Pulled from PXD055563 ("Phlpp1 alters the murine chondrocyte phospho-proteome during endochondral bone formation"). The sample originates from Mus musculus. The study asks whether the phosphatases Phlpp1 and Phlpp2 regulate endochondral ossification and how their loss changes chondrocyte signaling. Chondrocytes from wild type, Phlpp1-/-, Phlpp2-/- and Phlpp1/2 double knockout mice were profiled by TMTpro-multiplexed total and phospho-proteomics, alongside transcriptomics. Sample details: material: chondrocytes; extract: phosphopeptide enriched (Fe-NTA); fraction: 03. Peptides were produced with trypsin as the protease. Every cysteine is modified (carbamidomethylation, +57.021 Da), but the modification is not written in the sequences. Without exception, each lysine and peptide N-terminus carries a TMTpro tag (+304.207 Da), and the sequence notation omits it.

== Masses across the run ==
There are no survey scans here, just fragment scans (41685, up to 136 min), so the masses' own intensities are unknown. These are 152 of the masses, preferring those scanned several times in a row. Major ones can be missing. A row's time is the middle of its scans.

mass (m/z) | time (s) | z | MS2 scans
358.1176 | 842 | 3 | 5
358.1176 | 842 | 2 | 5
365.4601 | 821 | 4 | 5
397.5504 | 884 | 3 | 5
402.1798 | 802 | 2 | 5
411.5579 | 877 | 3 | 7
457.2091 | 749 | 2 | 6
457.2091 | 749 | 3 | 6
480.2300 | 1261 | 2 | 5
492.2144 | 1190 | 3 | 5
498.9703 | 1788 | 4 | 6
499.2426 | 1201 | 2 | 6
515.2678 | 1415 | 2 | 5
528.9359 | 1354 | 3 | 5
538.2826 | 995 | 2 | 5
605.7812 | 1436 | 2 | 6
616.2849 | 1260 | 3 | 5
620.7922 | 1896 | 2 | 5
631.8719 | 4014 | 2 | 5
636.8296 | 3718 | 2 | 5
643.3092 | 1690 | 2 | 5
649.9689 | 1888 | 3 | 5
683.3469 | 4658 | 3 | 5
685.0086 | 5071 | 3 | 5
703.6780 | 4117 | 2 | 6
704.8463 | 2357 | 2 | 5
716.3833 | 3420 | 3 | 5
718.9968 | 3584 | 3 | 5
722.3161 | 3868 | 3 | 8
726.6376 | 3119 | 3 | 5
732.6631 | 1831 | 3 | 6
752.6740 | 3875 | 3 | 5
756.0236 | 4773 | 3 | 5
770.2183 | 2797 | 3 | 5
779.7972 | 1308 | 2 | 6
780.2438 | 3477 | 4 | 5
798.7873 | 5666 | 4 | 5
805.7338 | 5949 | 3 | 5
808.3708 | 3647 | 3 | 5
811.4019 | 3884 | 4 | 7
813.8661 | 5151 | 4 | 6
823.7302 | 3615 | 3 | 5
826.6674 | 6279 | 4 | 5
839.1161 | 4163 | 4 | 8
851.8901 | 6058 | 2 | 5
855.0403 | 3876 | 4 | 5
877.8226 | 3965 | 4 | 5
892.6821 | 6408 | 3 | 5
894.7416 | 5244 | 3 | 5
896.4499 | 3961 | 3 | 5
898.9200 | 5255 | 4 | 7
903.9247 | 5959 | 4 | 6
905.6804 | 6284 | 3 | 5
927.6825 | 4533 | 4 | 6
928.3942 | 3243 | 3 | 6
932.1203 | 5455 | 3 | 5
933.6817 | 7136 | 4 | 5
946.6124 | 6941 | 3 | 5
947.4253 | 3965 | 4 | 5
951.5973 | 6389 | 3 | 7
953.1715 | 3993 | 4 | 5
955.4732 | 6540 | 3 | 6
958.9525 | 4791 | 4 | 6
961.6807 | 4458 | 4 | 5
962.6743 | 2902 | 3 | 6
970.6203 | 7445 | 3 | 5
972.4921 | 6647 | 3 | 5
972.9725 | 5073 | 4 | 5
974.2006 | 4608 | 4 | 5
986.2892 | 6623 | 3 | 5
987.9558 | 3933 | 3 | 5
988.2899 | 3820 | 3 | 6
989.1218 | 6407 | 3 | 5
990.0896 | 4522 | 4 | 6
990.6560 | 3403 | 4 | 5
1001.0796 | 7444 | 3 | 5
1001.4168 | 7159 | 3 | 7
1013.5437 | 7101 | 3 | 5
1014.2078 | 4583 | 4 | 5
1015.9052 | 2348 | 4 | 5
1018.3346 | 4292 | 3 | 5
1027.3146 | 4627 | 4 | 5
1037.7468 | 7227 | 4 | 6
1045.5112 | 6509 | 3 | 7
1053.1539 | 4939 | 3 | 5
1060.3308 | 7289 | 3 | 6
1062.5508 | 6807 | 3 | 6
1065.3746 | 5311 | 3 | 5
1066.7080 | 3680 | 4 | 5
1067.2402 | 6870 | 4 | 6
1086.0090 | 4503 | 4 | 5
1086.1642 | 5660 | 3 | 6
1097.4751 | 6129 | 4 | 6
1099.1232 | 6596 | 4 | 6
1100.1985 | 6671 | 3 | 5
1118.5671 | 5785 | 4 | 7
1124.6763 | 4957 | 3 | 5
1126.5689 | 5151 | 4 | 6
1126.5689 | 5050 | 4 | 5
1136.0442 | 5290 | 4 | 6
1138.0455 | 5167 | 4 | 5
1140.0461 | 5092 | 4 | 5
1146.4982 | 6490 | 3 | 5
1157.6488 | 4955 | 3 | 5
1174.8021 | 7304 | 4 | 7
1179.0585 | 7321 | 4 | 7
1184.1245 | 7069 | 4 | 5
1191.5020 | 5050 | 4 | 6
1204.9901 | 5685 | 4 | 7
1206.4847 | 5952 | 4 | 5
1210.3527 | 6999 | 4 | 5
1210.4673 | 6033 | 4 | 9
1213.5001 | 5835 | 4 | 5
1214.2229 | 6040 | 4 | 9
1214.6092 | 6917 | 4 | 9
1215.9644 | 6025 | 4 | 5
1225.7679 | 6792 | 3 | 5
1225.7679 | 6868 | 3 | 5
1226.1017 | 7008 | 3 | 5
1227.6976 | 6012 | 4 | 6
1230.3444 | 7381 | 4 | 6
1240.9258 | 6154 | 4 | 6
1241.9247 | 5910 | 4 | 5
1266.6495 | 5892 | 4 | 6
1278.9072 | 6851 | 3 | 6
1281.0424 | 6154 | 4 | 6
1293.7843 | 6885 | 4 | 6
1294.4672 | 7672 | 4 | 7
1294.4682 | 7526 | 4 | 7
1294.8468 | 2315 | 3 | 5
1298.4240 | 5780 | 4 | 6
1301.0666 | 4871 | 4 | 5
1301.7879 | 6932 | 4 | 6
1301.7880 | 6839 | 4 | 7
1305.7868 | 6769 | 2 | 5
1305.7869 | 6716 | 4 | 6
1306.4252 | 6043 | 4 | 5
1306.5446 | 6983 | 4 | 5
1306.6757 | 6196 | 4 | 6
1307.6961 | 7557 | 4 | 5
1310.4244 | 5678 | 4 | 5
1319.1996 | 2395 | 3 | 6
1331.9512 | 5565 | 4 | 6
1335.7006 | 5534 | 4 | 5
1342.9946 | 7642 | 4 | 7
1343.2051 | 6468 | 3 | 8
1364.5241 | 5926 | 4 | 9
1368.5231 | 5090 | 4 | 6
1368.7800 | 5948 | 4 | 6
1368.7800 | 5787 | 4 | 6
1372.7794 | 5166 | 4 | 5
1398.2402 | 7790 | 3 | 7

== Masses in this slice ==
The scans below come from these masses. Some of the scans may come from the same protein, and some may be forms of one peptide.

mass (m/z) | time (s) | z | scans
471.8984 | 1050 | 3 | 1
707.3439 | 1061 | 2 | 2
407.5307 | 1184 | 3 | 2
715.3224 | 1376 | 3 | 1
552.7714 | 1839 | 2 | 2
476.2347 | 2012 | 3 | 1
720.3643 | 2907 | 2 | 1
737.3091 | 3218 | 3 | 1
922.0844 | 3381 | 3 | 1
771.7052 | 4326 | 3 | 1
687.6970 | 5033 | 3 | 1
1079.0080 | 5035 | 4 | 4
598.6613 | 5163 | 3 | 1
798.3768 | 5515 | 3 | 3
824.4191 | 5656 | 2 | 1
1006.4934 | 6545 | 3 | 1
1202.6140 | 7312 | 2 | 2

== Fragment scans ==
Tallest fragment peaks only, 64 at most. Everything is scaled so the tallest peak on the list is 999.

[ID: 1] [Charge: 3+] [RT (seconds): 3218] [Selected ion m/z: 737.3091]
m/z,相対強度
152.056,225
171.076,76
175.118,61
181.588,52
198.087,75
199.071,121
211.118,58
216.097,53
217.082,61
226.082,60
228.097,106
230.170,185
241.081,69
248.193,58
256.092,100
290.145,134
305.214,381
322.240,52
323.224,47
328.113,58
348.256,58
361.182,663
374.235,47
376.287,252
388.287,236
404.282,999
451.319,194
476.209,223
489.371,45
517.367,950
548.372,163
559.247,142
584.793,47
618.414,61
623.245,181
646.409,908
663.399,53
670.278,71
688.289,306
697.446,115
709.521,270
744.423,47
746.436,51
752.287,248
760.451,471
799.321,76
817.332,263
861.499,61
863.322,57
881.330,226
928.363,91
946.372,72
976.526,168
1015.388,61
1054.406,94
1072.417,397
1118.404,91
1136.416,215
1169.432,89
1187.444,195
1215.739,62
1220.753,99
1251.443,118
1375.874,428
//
Matched peaks:
  404.282 b1
  517.367 b2
  646.409 b3
  361.182 y3
  760.451 b4
  305.214 intact tag
  688.289 y6-CH4SO
  817.332 y7-CH4SO
  376.287 a1
  752.287 y6
  881.330 y7
  476.209 y4
  1136.416 y10-H3PO4
  623.245 y5
  976.526 b6
  559.247 y5-CH4SO
  290.145 y2
  199.071 internal-TD-H2O
  1251.443 y11-H3PO4
  198.087 internal-NT-H2O
  946.372 y8-CH4SO
  861.499 b5
  618.414 a3
  217.082 internal-TD
  863.322 y7-H2O
  216.097 internal-NT
  489.371 a2
Suggested sequence: VIENTDGS[Phospho]EEEM[Oxidation]DARD - 0.99
Source protein: Myosin-11 (Myh11, O08638)

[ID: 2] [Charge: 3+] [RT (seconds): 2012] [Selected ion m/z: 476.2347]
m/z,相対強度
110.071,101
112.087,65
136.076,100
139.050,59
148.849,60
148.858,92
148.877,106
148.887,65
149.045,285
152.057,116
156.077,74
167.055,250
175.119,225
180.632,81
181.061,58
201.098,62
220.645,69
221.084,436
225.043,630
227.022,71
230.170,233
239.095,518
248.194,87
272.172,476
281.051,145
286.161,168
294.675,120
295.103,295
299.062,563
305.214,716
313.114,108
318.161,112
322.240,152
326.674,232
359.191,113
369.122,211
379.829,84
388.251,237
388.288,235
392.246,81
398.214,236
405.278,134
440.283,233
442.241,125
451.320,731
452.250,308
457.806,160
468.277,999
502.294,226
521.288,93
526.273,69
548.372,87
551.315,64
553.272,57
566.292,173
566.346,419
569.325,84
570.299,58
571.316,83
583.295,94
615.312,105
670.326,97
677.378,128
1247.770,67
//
Matched peaks:
  451.320 y1
  305.214 intact tag
  452.250 b1
  502.294 b2-CH4SO
  566.292 b2
  677.378 y4-NH3
Suggested sequence: M[Oxidation]NS[Phospho]GGEK - 0.90
Source protein: Rap guanine nucleotide exchange factor 4 (Rapgef4, Q9EQZ6)

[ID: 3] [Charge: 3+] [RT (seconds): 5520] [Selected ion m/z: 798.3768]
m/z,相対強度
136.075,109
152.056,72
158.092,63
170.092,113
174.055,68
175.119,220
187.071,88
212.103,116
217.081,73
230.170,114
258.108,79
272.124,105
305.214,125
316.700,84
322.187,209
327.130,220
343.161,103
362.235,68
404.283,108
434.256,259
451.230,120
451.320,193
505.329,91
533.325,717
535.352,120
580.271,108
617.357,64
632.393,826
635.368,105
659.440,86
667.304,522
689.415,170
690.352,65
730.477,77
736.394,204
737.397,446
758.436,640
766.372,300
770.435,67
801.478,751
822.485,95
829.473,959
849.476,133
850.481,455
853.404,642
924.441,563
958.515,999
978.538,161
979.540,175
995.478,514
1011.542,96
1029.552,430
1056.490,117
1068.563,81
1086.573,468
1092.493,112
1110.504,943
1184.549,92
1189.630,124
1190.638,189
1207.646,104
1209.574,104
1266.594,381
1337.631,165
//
Matched peaks:
  958.515 b7-H3PO4
  829.473 b6-H3PO4
  1110.504 y10
  632.393 b3
  533.325 b2
  853.404 y7
  758.436 b5-H3PO4
  924.441 y8
  667.304 y5
  995.478 y9
  1086.573 b9-H3PO4
  1029.552 b8-H3PO4
  1266.594 y12
  766.372 y6
  434.256 b1
  175.119 y1
  322.187 y2
  689.415 b4
  1337.631 y13
  305.214 intact tag
  451.230 y3
  1056.490 b7
  1092.493 y10-H2O
  580.271 y4
  272.124 internal-AEA
  1209.574 y11
  343.161 internal-AGVD
  1184.549 b9
  505.329 a2
  187.071 internal-DA
  258.108 internal-EAG
  217.081 internal-SE
  158.092 y1-NH3
Suggested sequence: EVVGS[Phospho]AEAGVDAASVSEEFR - 0.99
Source protein: Ovalbumin (SERPINB14, P01012, Gallus gallus), a common contaminant

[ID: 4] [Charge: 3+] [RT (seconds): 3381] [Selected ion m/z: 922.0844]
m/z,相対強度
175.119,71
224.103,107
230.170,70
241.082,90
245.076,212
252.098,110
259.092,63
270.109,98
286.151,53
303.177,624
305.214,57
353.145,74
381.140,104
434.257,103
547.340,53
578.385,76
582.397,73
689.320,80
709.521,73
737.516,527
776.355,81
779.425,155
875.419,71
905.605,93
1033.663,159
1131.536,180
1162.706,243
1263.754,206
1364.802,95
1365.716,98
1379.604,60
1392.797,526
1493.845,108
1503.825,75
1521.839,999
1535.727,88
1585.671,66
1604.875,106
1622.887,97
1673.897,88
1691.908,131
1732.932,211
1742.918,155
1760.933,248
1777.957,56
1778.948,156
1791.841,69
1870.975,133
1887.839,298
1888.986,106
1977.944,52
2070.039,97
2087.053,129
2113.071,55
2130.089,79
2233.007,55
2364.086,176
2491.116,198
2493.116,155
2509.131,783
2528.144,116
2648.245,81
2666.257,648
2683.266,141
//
Matched peaks:
  303.177 y2
  1887.839 y18
  1131.536 y11
  2364.086 b20-H3PO4
  779.425 b4-H3PO4
  434.257 b1
  1535.727 b11-H3PO4
  776.355 y7
  689.320 y6
  875.419 y8
  175.119 y1
  1791.841 b14-H3PO4
  305.214 intact tag
  2233.007 y21-H3PO4
  547.340 b2
  286.151 y2-NH3
  1977.944 b16-H3PO4
Suggested sequence: ELYS[Phospho]PSGERDDAGQVSPSSDQR - 0.90
Source protein: Synemin (Synm, Q70IV5)

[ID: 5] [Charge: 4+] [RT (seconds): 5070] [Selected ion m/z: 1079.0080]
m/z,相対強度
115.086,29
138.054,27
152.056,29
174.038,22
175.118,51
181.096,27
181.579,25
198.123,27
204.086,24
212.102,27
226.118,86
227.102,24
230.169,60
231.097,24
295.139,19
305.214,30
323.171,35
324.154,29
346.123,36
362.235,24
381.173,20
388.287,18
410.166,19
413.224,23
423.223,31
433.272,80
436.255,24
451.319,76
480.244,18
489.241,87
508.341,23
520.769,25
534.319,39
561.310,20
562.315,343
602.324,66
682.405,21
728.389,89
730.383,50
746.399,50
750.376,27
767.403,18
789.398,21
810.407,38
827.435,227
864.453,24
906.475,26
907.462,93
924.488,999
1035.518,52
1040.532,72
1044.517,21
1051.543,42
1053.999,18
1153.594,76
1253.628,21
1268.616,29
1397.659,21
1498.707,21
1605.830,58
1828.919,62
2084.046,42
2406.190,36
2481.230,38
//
Matched peaks:
  924.488 y8
  562.315 b3
  827.435 y7
  907.462 y8-NH3
  728.389 b5-H2O
  489.241 y4
  226.118 internal-PQ
  433.272 b2
  1153.594 y10
  1040.532 b9-H3PO4
  602.324 y5
  1605.830 b14-H3PO4
  1035.518 y9-NH3
  175.118 y1
  746.399 b5
  730.383 y6
  534.319 a3
  810.407 y7-NH3
  346.123 internal-TED
  323.171 internal-PQP
  423.223 internal-PPEV
  305.214 intact tag
  1268.616 y11
  324.154 internal-PPE
  198.123 internal-PQ-CO
  212.102 internal-PGG
  906.475 y8-H2O
  436.255 internal-PPQL
  362.235 b1
  231.097 internal-TE
  227.102 internal-EP
  1498.707 y13
  1397.659 y12
  381.173 internal-GPPE
Suggested sequence: GAEPSPGGT[Phospho]PQPSRPGS[Phospho]PTGPPEVITEDTQPPQLGQER - 0.55; GAEPS[Phospho]PGGTPQPSRPGS[Phospho]PTGPPEVITEDTQPPQLGQER - 0.20; GAEPSPGGT[Phospho]PQPSRPGSPT[Phospho]GPPEVITEDTQPPQLGQER - 0.05; another sequence or form - 0.20
The doubt is over which residue is modified.
Source protein: B-cell CLL/lymphoma 7 protein family member C (Bcl7c, O08664), if the peptide is right

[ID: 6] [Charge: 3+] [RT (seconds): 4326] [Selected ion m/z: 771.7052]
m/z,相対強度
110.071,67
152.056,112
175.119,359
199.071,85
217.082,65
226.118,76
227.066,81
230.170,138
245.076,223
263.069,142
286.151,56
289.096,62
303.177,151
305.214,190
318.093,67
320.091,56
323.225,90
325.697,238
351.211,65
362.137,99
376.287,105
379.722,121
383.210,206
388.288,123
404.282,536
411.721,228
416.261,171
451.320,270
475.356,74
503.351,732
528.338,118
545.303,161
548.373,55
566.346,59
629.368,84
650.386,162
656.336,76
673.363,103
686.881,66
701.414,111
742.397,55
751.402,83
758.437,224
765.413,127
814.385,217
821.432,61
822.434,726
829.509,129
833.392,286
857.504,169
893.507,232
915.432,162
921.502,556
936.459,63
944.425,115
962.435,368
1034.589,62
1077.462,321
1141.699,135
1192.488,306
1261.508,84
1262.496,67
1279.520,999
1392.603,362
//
Matched peaks:
  1279.520 y10
  503.351 b2
  822.434 b5
  921.502 b6
  404.282 b1
  962.435 y7
  1392.603 y11
  175.119 y1
  1077.462 y8
  1192.488 y9
  833.392 y6
  893.507 a6
  758.437 b5-CH4SO
  245.076 internal-DE
  305.214 intact tag
  416.261 y3
  857.504 b6-CH4SO
  650.386 b3
  545.303 y4
  303.177 y2
  263.069 internal-M[Oxidation]D
  765.413 b4
  944.425 y7-H2O
  701.414 b4-CH4SO
  376.287 a1
  673.363 y5
  362.137 internal-VM[Oxidation]D
  1261.508 y10-H2O
  227.066 internal-DE-H2O
  656.336 y5-NH3
  475.356 a2
  1262.496 y10-NH3
  318.093 internal-SDD
  217.082 internal-DE-CO
  1034.589 b7
  289.096 internal-CQ
  286.151 y2-NH3
  320.091 internal-M[Oxidation]DG
Suggested sequence: VVM[Oxidation]DGVISDDECQELQR - 0.99
Source protein: Prolyl 3-hydroxylase 1 (P3h1, Q3V1T4)

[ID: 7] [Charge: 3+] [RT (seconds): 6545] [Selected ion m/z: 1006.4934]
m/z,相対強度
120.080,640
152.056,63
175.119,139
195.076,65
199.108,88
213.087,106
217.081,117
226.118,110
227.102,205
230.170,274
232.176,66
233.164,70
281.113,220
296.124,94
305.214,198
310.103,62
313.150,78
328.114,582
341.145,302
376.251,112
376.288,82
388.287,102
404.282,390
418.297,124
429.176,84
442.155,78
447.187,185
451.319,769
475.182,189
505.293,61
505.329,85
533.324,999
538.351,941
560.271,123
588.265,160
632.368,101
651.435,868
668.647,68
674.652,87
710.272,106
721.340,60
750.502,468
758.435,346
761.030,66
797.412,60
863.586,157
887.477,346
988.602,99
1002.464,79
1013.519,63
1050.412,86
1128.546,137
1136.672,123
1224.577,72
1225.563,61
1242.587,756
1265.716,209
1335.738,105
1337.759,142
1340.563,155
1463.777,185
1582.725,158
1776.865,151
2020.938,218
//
Matched peaks:
  533.324 b2
  538.351 y2
  651.435 y3
  451.319 y1
  1242.587 b9-H3PO4
  120.080 F immonium
  328.114 internal-PDD
  750.502 y4
  404.282 b1
  758.435 b4
  887.477 b5
  341.145 internal-NPE
  227.102 internal-EP
  305.214 intact tag
  475.182 internal-PDDF
  588.265 internal-PDDFL
  1582.725 b12-H3PO4
  863.586 y5
  1340.563 b9
  1337.759 y9
  1128.546 b8-H3PO4
  226.118 internal-PQ
  213.087 internal-PD
  199.108 internal-EP-CO
  505.329 a2
  376.288 a1
  442.155 internal-NPDD
  1013.519 b7-H3PO4
Suggested sequence: VEPQEGS[Phospho]DNPENPDDFLVLSK - 0.99
Source protein: MAX gene-associated protein (Mga, A2AWL7)

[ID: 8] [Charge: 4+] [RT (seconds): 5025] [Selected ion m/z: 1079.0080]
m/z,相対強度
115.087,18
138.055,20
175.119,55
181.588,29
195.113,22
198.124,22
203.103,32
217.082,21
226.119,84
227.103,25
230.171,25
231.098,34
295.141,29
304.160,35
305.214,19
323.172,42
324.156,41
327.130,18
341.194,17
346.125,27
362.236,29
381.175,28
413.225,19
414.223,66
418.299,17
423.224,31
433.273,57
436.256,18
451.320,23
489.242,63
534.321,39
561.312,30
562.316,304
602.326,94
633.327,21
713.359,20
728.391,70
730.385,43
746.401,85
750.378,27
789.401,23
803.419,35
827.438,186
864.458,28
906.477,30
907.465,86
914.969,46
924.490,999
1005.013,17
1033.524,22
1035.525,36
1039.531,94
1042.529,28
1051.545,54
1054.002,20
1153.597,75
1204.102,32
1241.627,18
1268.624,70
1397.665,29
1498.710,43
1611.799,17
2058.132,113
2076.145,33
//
Matched peaks:
  924.490 y8
  562.316 b3
  827.438 y7
  602.326 y5
  907.465 y8-NH3
  746.401 b5
  226.119 internal-PQ
  1153.597 y10
  1268.624 y11
  728.391 b5-H2O
  414.223 y7++
  489.242 y4
  433.273 b2
  175.119 y1
  730.385 y6
  1498.710 y13
  323.172 internal-PQP
  324.156 internal-PPE
  534.321 a3
  1035.525 y9-NH3
  803.419 b14-H3PO4++
  304.160 y2
  231.098 internal-TE
  203.103 internal-TE-CO
  423.224 internal-PPEV
  906.477 y8-H2O
  362.236 b1
  1397.665 y12
  381.175 internal-GPPE
  346.125 internal-TED
  227.103 internal-EP
  195.113 internal-PP
  198.124 internal-PQ-CO
  217.082 internal-DT
  713.359 y6-NH3
  305.214 intact tag
  436.256 internal-PPQL
  341.194 internal-PSR
  1611.799 y14
Suggested sequence: GAEPSPGGT[Phospho]PQPSRPGS[Phospho]PTGPPEVITEDTQPPQLGQER - 0.55; GAEPS[Phospho]PGGTPQPSRPGS[Phospho]PTGPPEVITEDTQPPQLGQER - 0.20; GAEPSPGGT[Phospho]PQPSRPGSPT[Phospho]GPPEVITEDTQPPQLGQER - 0.05; another sequence or form - 0.20
The doubt is over which residue is modified.
Source protein: B-cell CLL/lymphoma 7 protein family member C (Bcl7c, O08664), if the peptide is right

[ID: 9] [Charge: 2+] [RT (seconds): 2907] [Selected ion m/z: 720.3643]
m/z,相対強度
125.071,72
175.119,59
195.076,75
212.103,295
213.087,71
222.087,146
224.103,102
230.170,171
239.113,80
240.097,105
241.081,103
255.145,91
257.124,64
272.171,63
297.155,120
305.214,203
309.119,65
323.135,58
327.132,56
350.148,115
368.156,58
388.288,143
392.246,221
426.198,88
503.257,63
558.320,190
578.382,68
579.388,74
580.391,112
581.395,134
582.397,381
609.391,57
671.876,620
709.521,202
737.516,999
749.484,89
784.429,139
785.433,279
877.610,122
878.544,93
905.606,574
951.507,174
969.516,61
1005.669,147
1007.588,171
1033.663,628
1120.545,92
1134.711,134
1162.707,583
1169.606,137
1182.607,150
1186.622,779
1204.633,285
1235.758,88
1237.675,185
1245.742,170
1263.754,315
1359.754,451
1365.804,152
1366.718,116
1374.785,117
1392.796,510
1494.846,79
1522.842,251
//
Matched peaks:
  392.246 b1
  305.214 intact tag
  558.320 b3-H3PO4
  784.429 y8
  255.145 y2-NH3
  272.171 y2
  503.257 y5
  175.119 y1
Suggested sequence: SPS[Phospho]PALSGSPR - 0.90
Source protein: Killer cell lectin-like receptor subfamily G member 2 (Klrg2, Q3UM83)

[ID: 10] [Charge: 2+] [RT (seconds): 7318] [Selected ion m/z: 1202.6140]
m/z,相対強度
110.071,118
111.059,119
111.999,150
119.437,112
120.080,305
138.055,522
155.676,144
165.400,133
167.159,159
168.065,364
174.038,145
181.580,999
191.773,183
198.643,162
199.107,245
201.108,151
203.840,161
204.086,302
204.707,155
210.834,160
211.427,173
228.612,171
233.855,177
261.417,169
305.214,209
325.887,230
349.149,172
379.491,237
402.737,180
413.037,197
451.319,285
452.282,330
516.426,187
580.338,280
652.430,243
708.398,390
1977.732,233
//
Matched peaks: nothing assigned
Suggested sequence: unassigned

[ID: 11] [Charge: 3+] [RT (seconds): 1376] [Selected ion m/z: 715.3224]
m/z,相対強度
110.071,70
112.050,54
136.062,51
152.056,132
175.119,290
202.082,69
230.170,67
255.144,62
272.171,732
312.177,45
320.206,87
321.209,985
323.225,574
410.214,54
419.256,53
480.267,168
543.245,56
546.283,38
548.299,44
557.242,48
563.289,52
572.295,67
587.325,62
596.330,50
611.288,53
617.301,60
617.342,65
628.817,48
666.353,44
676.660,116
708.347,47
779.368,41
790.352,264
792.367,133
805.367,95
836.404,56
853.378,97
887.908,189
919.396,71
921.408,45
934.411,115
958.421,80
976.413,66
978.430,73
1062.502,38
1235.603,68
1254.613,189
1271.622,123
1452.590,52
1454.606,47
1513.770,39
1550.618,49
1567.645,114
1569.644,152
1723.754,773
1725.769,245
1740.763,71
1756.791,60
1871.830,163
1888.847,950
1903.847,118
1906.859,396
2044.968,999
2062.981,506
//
Matched peaks:
  175.119 y1
  480.267 y4
  110.071 H immonium
  836.404 b5
  419.256 b1
  1550.618 y14
  708.347 b4
  312.177 y2
Suggested sequence: NSSDQEGNSVSSS[Phospho]PAHR via the M+1 peak - 0.20; NSSDQEGNSVS[Phospho]SSPAHR via the M+1 peak - 0.05; NSSDQEGNSVSS[Phospho]SPAHR via the M+1 peak - 0.05; another sequence or form - 0.70
The doubt is over which residue is modified.
Source protein: MAX gene-associated protein (Mga, A2AWL7), if the peptide is right

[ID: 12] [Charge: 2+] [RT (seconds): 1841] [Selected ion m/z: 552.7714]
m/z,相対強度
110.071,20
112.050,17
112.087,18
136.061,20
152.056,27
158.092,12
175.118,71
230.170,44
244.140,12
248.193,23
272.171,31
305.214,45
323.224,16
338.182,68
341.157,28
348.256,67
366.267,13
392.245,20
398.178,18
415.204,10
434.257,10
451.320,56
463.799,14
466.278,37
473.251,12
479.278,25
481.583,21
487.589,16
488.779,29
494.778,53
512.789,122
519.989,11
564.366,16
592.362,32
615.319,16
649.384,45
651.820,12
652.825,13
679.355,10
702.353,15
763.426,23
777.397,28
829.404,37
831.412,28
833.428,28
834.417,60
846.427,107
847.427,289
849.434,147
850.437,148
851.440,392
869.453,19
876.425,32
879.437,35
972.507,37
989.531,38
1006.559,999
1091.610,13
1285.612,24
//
Matched peaks:
  175.118 y1
  649.384 b4
  305.214 intact tag
  592.362 b3
  479.278 b2
  763.426 b5
  392.245 b1
  112.087 R-NH3 immonium
  615.319 y6-H3PO4
  564.366 a3
  158.092 y1-NH3
  244.140 y2-H3PO4
  415.204 y4-H3PO4
Suggested sequence: SSLGNS[Phospho]R - 0.90
Source protein: Pleckstrin homology-like domain family B member 2 (Phldb2, Q8K1N2)

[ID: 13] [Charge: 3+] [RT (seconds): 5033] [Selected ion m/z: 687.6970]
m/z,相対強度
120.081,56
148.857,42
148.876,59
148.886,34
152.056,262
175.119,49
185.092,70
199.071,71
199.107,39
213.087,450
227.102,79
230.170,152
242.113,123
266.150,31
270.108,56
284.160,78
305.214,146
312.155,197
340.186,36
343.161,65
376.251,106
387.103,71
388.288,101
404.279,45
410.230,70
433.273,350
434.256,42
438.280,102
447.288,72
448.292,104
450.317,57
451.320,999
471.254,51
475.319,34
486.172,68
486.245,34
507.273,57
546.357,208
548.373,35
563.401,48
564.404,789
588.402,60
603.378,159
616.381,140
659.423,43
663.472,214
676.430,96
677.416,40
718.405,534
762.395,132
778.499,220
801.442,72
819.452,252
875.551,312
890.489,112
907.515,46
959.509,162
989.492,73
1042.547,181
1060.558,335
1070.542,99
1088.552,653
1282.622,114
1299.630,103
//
Matched peaks:
  451.320 y1
  564.404 y2
  1088.552 b8-H3PO4
  718.405 b4
  213.087 internal-PD
  433.273 b1
  875.551 y5
  819.452 b5
  778.499 y4
  663.472 y3
  546.357 b2
  312.155 internal-PDV
  959.509 b7-H3PO4
  603.378 b3
  305.214 intact tag
  890.489 b6
  438.280 y5++
  227.102 internal-EP
  801.442 b5-H2O
  185.092 internal-PD-CO
  199.107 internal-EP-CO
Suggested sequence: QLGDTAS[Phospho]EPDVLK - 0.99
Source protein: MAX gene-associated protein (Mga, A2AWL7)

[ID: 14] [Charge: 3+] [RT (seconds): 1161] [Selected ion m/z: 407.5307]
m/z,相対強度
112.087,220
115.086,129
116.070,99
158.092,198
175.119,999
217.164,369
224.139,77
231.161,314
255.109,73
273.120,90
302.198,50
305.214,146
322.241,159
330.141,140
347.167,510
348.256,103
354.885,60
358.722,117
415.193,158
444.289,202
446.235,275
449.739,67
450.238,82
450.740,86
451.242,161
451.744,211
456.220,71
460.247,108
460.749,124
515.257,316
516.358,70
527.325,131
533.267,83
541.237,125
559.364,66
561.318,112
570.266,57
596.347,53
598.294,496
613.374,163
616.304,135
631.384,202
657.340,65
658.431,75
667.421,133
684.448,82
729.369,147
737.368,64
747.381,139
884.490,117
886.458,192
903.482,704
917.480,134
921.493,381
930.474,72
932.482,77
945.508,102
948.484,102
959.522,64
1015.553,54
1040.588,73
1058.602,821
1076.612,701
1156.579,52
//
Matched peaks:
  175.119 y1
  347.167 y3
  515.257 y5-H3PO4
  231.161 b1++
  446.235 y4
  112.087 R-NH3 immonium
  158.092 y1-NH3
  305.214 intact tag
  330.141 y3-NH3
  948.484 b6-H3PO4
  273.120 y2-NH3
Suggested sequence: RM[Oxidation]S[Phospho]VGDR - 0.99
Source protein: Tensin-1 (Tns1, E9Q0S6)

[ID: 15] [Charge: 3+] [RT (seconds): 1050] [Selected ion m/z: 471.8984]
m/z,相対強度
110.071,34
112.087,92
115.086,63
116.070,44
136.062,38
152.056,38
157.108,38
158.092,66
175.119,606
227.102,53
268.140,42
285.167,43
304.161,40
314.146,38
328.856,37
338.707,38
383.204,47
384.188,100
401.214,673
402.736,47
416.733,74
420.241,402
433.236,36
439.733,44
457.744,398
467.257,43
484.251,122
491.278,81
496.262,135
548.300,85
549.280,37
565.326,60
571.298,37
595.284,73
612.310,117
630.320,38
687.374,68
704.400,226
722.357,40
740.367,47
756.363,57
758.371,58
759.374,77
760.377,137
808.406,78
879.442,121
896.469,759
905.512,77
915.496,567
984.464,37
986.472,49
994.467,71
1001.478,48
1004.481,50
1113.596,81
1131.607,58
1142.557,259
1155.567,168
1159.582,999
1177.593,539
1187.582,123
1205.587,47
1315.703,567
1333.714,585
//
Matched peaks:
  896.469 y8-H3PO4
  401.214 y3
  175.119 y1
  915.496 b6-H3PO4
  420.241 b1
  704.400 b4
  484.251 y4-H3PO4
  612.310 y5-H3PO4
  384.188 y3-NH3
  112.087 R-NH3 immonium
  548.300 b3
  491.278 b2
  416.733 b5++
  687.374 b4-NH3
  158.092 y1-NH3
  227.102 internal-PE
  383.204 y3-H2O
  285.167 internal-RQ
  304.161 y2
  157.108 y1-H2O
  571.298 b8-H3PO4++
Suggested sequence: DAGRQT[Phospho]PER - 0.99
Source protein: Uncharacterized protein CXorf38 homolog (Q8C5K5)

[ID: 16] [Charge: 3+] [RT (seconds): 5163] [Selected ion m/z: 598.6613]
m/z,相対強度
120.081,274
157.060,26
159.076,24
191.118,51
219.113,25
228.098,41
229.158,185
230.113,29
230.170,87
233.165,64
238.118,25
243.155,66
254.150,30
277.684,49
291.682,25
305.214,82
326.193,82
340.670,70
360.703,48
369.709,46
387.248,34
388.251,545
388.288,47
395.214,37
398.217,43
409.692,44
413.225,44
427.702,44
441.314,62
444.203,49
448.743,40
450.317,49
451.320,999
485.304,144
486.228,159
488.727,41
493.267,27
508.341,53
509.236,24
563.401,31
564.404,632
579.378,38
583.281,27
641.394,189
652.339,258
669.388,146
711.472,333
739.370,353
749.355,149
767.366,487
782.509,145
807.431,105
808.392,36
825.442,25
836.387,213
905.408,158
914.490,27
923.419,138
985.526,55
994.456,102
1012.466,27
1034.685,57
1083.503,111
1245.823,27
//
Matched peaks:
  451.320 y1
  564.404 y2
  767.366 b4
  739.370 a4
  711.472 y3
  120.081 F immonium
  652.339 a3
  836.387 b5-H2O
  486.228 b1
  749.355 b4-H2O
  669.388 b4-H3PO4
  782.509 y4
  485.304 b2-H3PO4
  923.419 b6-H2O
  1083.503 b8
  994.456 b7-H2O
  305.214 intact tag
  985.526 b8-H3PO4
  191.118 internal-AF-CO
  230.113 internal-SAA
  914.490 b7-H3PO4
  583.281 b2
  1012.466 b7
  219.113 internal-AF
  159.076 internal-SA
Suggested sequence: T[Phospho]PPSSSAAFLK - 0.99
Source protein: Pleckstrin homology-like domain family B member 2 (Phldb2, Q8K1N2)

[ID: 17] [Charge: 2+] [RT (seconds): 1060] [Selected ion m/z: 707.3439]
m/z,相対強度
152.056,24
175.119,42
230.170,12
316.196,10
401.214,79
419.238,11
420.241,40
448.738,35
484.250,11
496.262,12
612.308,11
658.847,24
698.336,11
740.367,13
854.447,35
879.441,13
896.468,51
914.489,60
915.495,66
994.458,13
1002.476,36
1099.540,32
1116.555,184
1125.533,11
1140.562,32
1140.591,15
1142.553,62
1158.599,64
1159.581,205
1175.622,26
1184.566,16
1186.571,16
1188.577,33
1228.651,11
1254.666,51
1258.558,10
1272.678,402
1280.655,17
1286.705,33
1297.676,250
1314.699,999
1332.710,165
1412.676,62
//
The same neutral mass as scan 15, in a different charge state and at about the same time. Shared peaks include that scan's b1, y1 and y3.
Matched peaks:
  401.214 y3
  915.495 b6-H3PO4
  896.468 y8-H3PO4
  175.119 y1
  420.241 b1
  448.738 y8-H3PO4++
  994.458 y8
  698.336 precursor-H2O++
  484.250 y4-H3PO4
  612.308 y5-H3PO4
Suggested sequence: DAGRQT[Phospho]PER - 0.90
Source protein: Uncharacterized protein CXorf38 homolog (Q8C5K5)

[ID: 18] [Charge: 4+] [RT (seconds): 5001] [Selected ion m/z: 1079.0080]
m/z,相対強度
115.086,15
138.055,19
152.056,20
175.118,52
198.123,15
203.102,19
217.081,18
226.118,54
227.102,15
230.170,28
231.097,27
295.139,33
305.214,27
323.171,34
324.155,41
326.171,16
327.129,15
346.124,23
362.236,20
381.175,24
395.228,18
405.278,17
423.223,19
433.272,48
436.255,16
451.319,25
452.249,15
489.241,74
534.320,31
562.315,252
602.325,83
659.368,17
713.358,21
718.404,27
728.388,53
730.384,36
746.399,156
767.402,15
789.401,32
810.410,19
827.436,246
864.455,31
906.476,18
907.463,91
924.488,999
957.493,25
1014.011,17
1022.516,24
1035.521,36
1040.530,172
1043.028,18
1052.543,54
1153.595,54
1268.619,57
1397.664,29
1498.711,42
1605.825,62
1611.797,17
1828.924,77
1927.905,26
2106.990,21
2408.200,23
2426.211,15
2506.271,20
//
Matched peaks:
  924.488 y8
  562.315 b3
  827.436 y7
  1040.530 b9-H3PO4
  746.399 b5
  907.463 y8-NH3
  602.325 y5
  489.241 y4
  1605.825 b14-H3PO4
  1268.619 y11
  1052.543 y9
  1153.595 y10
  226.118 internal-PQ
  728.388 b5-H2O
  175.118 y1
  433.272 b2
  1498.711 y13
  324.155 internal-PPE
  730.384 y6
  1035.521 y9-NH3
  323.171 internal-PQP
  534.320 a3
  1397.664 y12
  718.404 a5
  231.097 internal-TE
  305.214 intact tag
  957.493 b8
  381.175 internal-GPPE
  346.124 internal-TED
  713.358 y6-NH3
  362.236 b1
  203.102 internal-TE-CO
  423.223 internal-PPEV
  810.410 y7-NH3
  217.081 internal-DT
  906.476 y8-H2O
  405.278 a2
  1611.797 y14
  659.368 b4
  436.255 internal-PPQL
  326.171 internal-PEV
  227.102 internal-EP
  198.123 internal-PQ-CO
Suggested sequence: GAEPSPGGT[Phospho]PQPSRPGS[Phospho]PTGPPEVITEDTQPPQLGQER - 0.75; GAEPSPGGT[Phospho]PQPSRPGSPT[Phospho]GPPEVITEDTQPPQLGQER - 0.10; GAEPSPGGTPQPS[Phospho]RPGS[Phospho]PTGPPEVITEDTQPPQLGQER - 0.05
The doubt is over which residue is modified.
Source protein: B-cell CLL/lymphoma 7 protein family member C (Bcl7c, O08664)

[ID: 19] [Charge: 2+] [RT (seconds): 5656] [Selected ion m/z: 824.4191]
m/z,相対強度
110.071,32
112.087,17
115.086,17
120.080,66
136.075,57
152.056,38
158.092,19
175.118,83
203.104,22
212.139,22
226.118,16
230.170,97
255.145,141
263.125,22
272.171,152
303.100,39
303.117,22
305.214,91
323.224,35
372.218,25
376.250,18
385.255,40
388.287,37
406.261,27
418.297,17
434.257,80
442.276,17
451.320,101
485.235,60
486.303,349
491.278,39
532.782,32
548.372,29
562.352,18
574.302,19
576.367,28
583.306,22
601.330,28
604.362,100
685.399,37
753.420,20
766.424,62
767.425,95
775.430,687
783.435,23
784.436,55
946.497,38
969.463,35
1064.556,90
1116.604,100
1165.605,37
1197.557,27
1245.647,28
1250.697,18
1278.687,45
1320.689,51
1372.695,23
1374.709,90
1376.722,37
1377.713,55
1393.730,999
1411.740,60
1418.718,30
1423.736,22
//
Matched peaks:
  775.430 precursor-H3PO4++
  486.303 y4
  272.171 y2
  255.145 y2-NH3
  604.362 b3
  1116.604 y10-H3PO4
  767.425 b4
  305.214 intact tag
  1064.556 b7-H3PO4
  175.118 y1
  434.257 b1
  136.075 Y immonium
  1278.687 b9-H3PO4
  385.255 y3
  491.278 b2
  946.497 y8-H3PO4
  1165.605 b8-H3PO4
  576.367 a3
  601.330 y5
  1197.557 y10-NH3
  406.261 a1
  783.435 y7-H3PO4
  158.092 y1-NH3
  112.087 R-NH3 immonium
Suggested sequence: EGLYLS[Phospho]DTLPR - 0.99
Source protein: Pleckstrin homology-like domain family B member 2 (Phldb2, Q8K1N2)

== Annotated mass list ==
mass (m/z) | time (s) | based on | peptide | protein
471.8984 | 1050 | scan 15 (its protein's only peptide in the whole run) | DAGRQT[Phospho]PER | Uncharacterized protein CXorf38 homolog (Q8C5K5) (rests on one peptide)
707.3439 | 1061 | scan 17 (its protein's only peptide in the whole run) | DAGRQT[Phospho]PER | Uncharacterized protein CXorf38 homolog (Q8C5K5) (rests on one peptide)
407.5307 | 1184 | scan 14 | RM[Oxidation]S[Phospho]VGDR | Tns1
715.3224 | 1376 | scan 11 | NSSDQEGNSVSSS[Phospho]PAHR via the M+1 peak (only a guess) | Mga, if the peptide is right
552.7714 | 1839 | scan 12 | SSLGNS[Phospho]R | Phldb2
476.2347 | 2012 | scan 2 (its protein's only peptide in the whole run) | M[Oxidation]NS[Phospho]GGEK | Rapgef4 (rests on one peptide)
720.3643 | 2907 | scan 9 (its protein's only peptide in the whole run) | SPS[Phospho]PALSGSPR | Klrg2 (rests on one peptide)
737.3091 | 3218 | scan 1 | VIENTDGS[Phospho]EEEM[Oxidation]DARD | Myh11
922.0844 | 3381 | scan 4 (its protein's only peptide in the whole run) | ELYS[Phospho]PSGERDDAGQVSPSSDQR | Synm (rests on one peptide)
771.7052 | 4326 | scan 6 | VVM[Oxidation]DGVISDDECQELQR | P3h1
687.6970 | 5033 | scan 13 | QLGDTAS[Phospho]EPDVLK | Mga
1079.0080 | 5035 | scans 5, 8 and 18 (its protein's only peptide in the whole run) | GAEPSPGGT[Phospho]PQPSRPGS[Phospho]PTGPPEVITEDTQPPQLGQER (site uncertain) | Bcl7c (rests on one peptide)
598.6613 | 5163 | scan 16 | T[Phospho]PPSSSAAFLK | Phldb2
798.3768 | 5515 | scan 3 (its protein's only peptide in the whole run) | EVVGS[Phospho]AEAGVDAASVSEEFR | SERPINB14 of Gallus gallus, a contaminant (rests on one peptide)
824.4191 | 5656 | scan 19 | EGLYLS[Phospho]DTLPR | Phldb2
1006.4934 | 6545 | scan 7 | VEPQEGS[Phospho]DNPENPDDFLVLSK | Mga
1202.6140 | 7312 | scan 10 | no label | -

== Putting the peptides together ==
- Scans 7 and 13: 2 peptides of MAX gene-associated protein (Mga, A2AWL7). These scans cover residues 2061-2081 and 2854-2866 of its 3003 residues. Scan 11 may belong here too.
- Scans 12, 16 and 19: 3 peptides of Pleckstrin homology-like domain family B member 2 (Phldb2, Q8K1N2). These scans cover residues 275-281, 546-556 and 887-897 of its 1249 residues.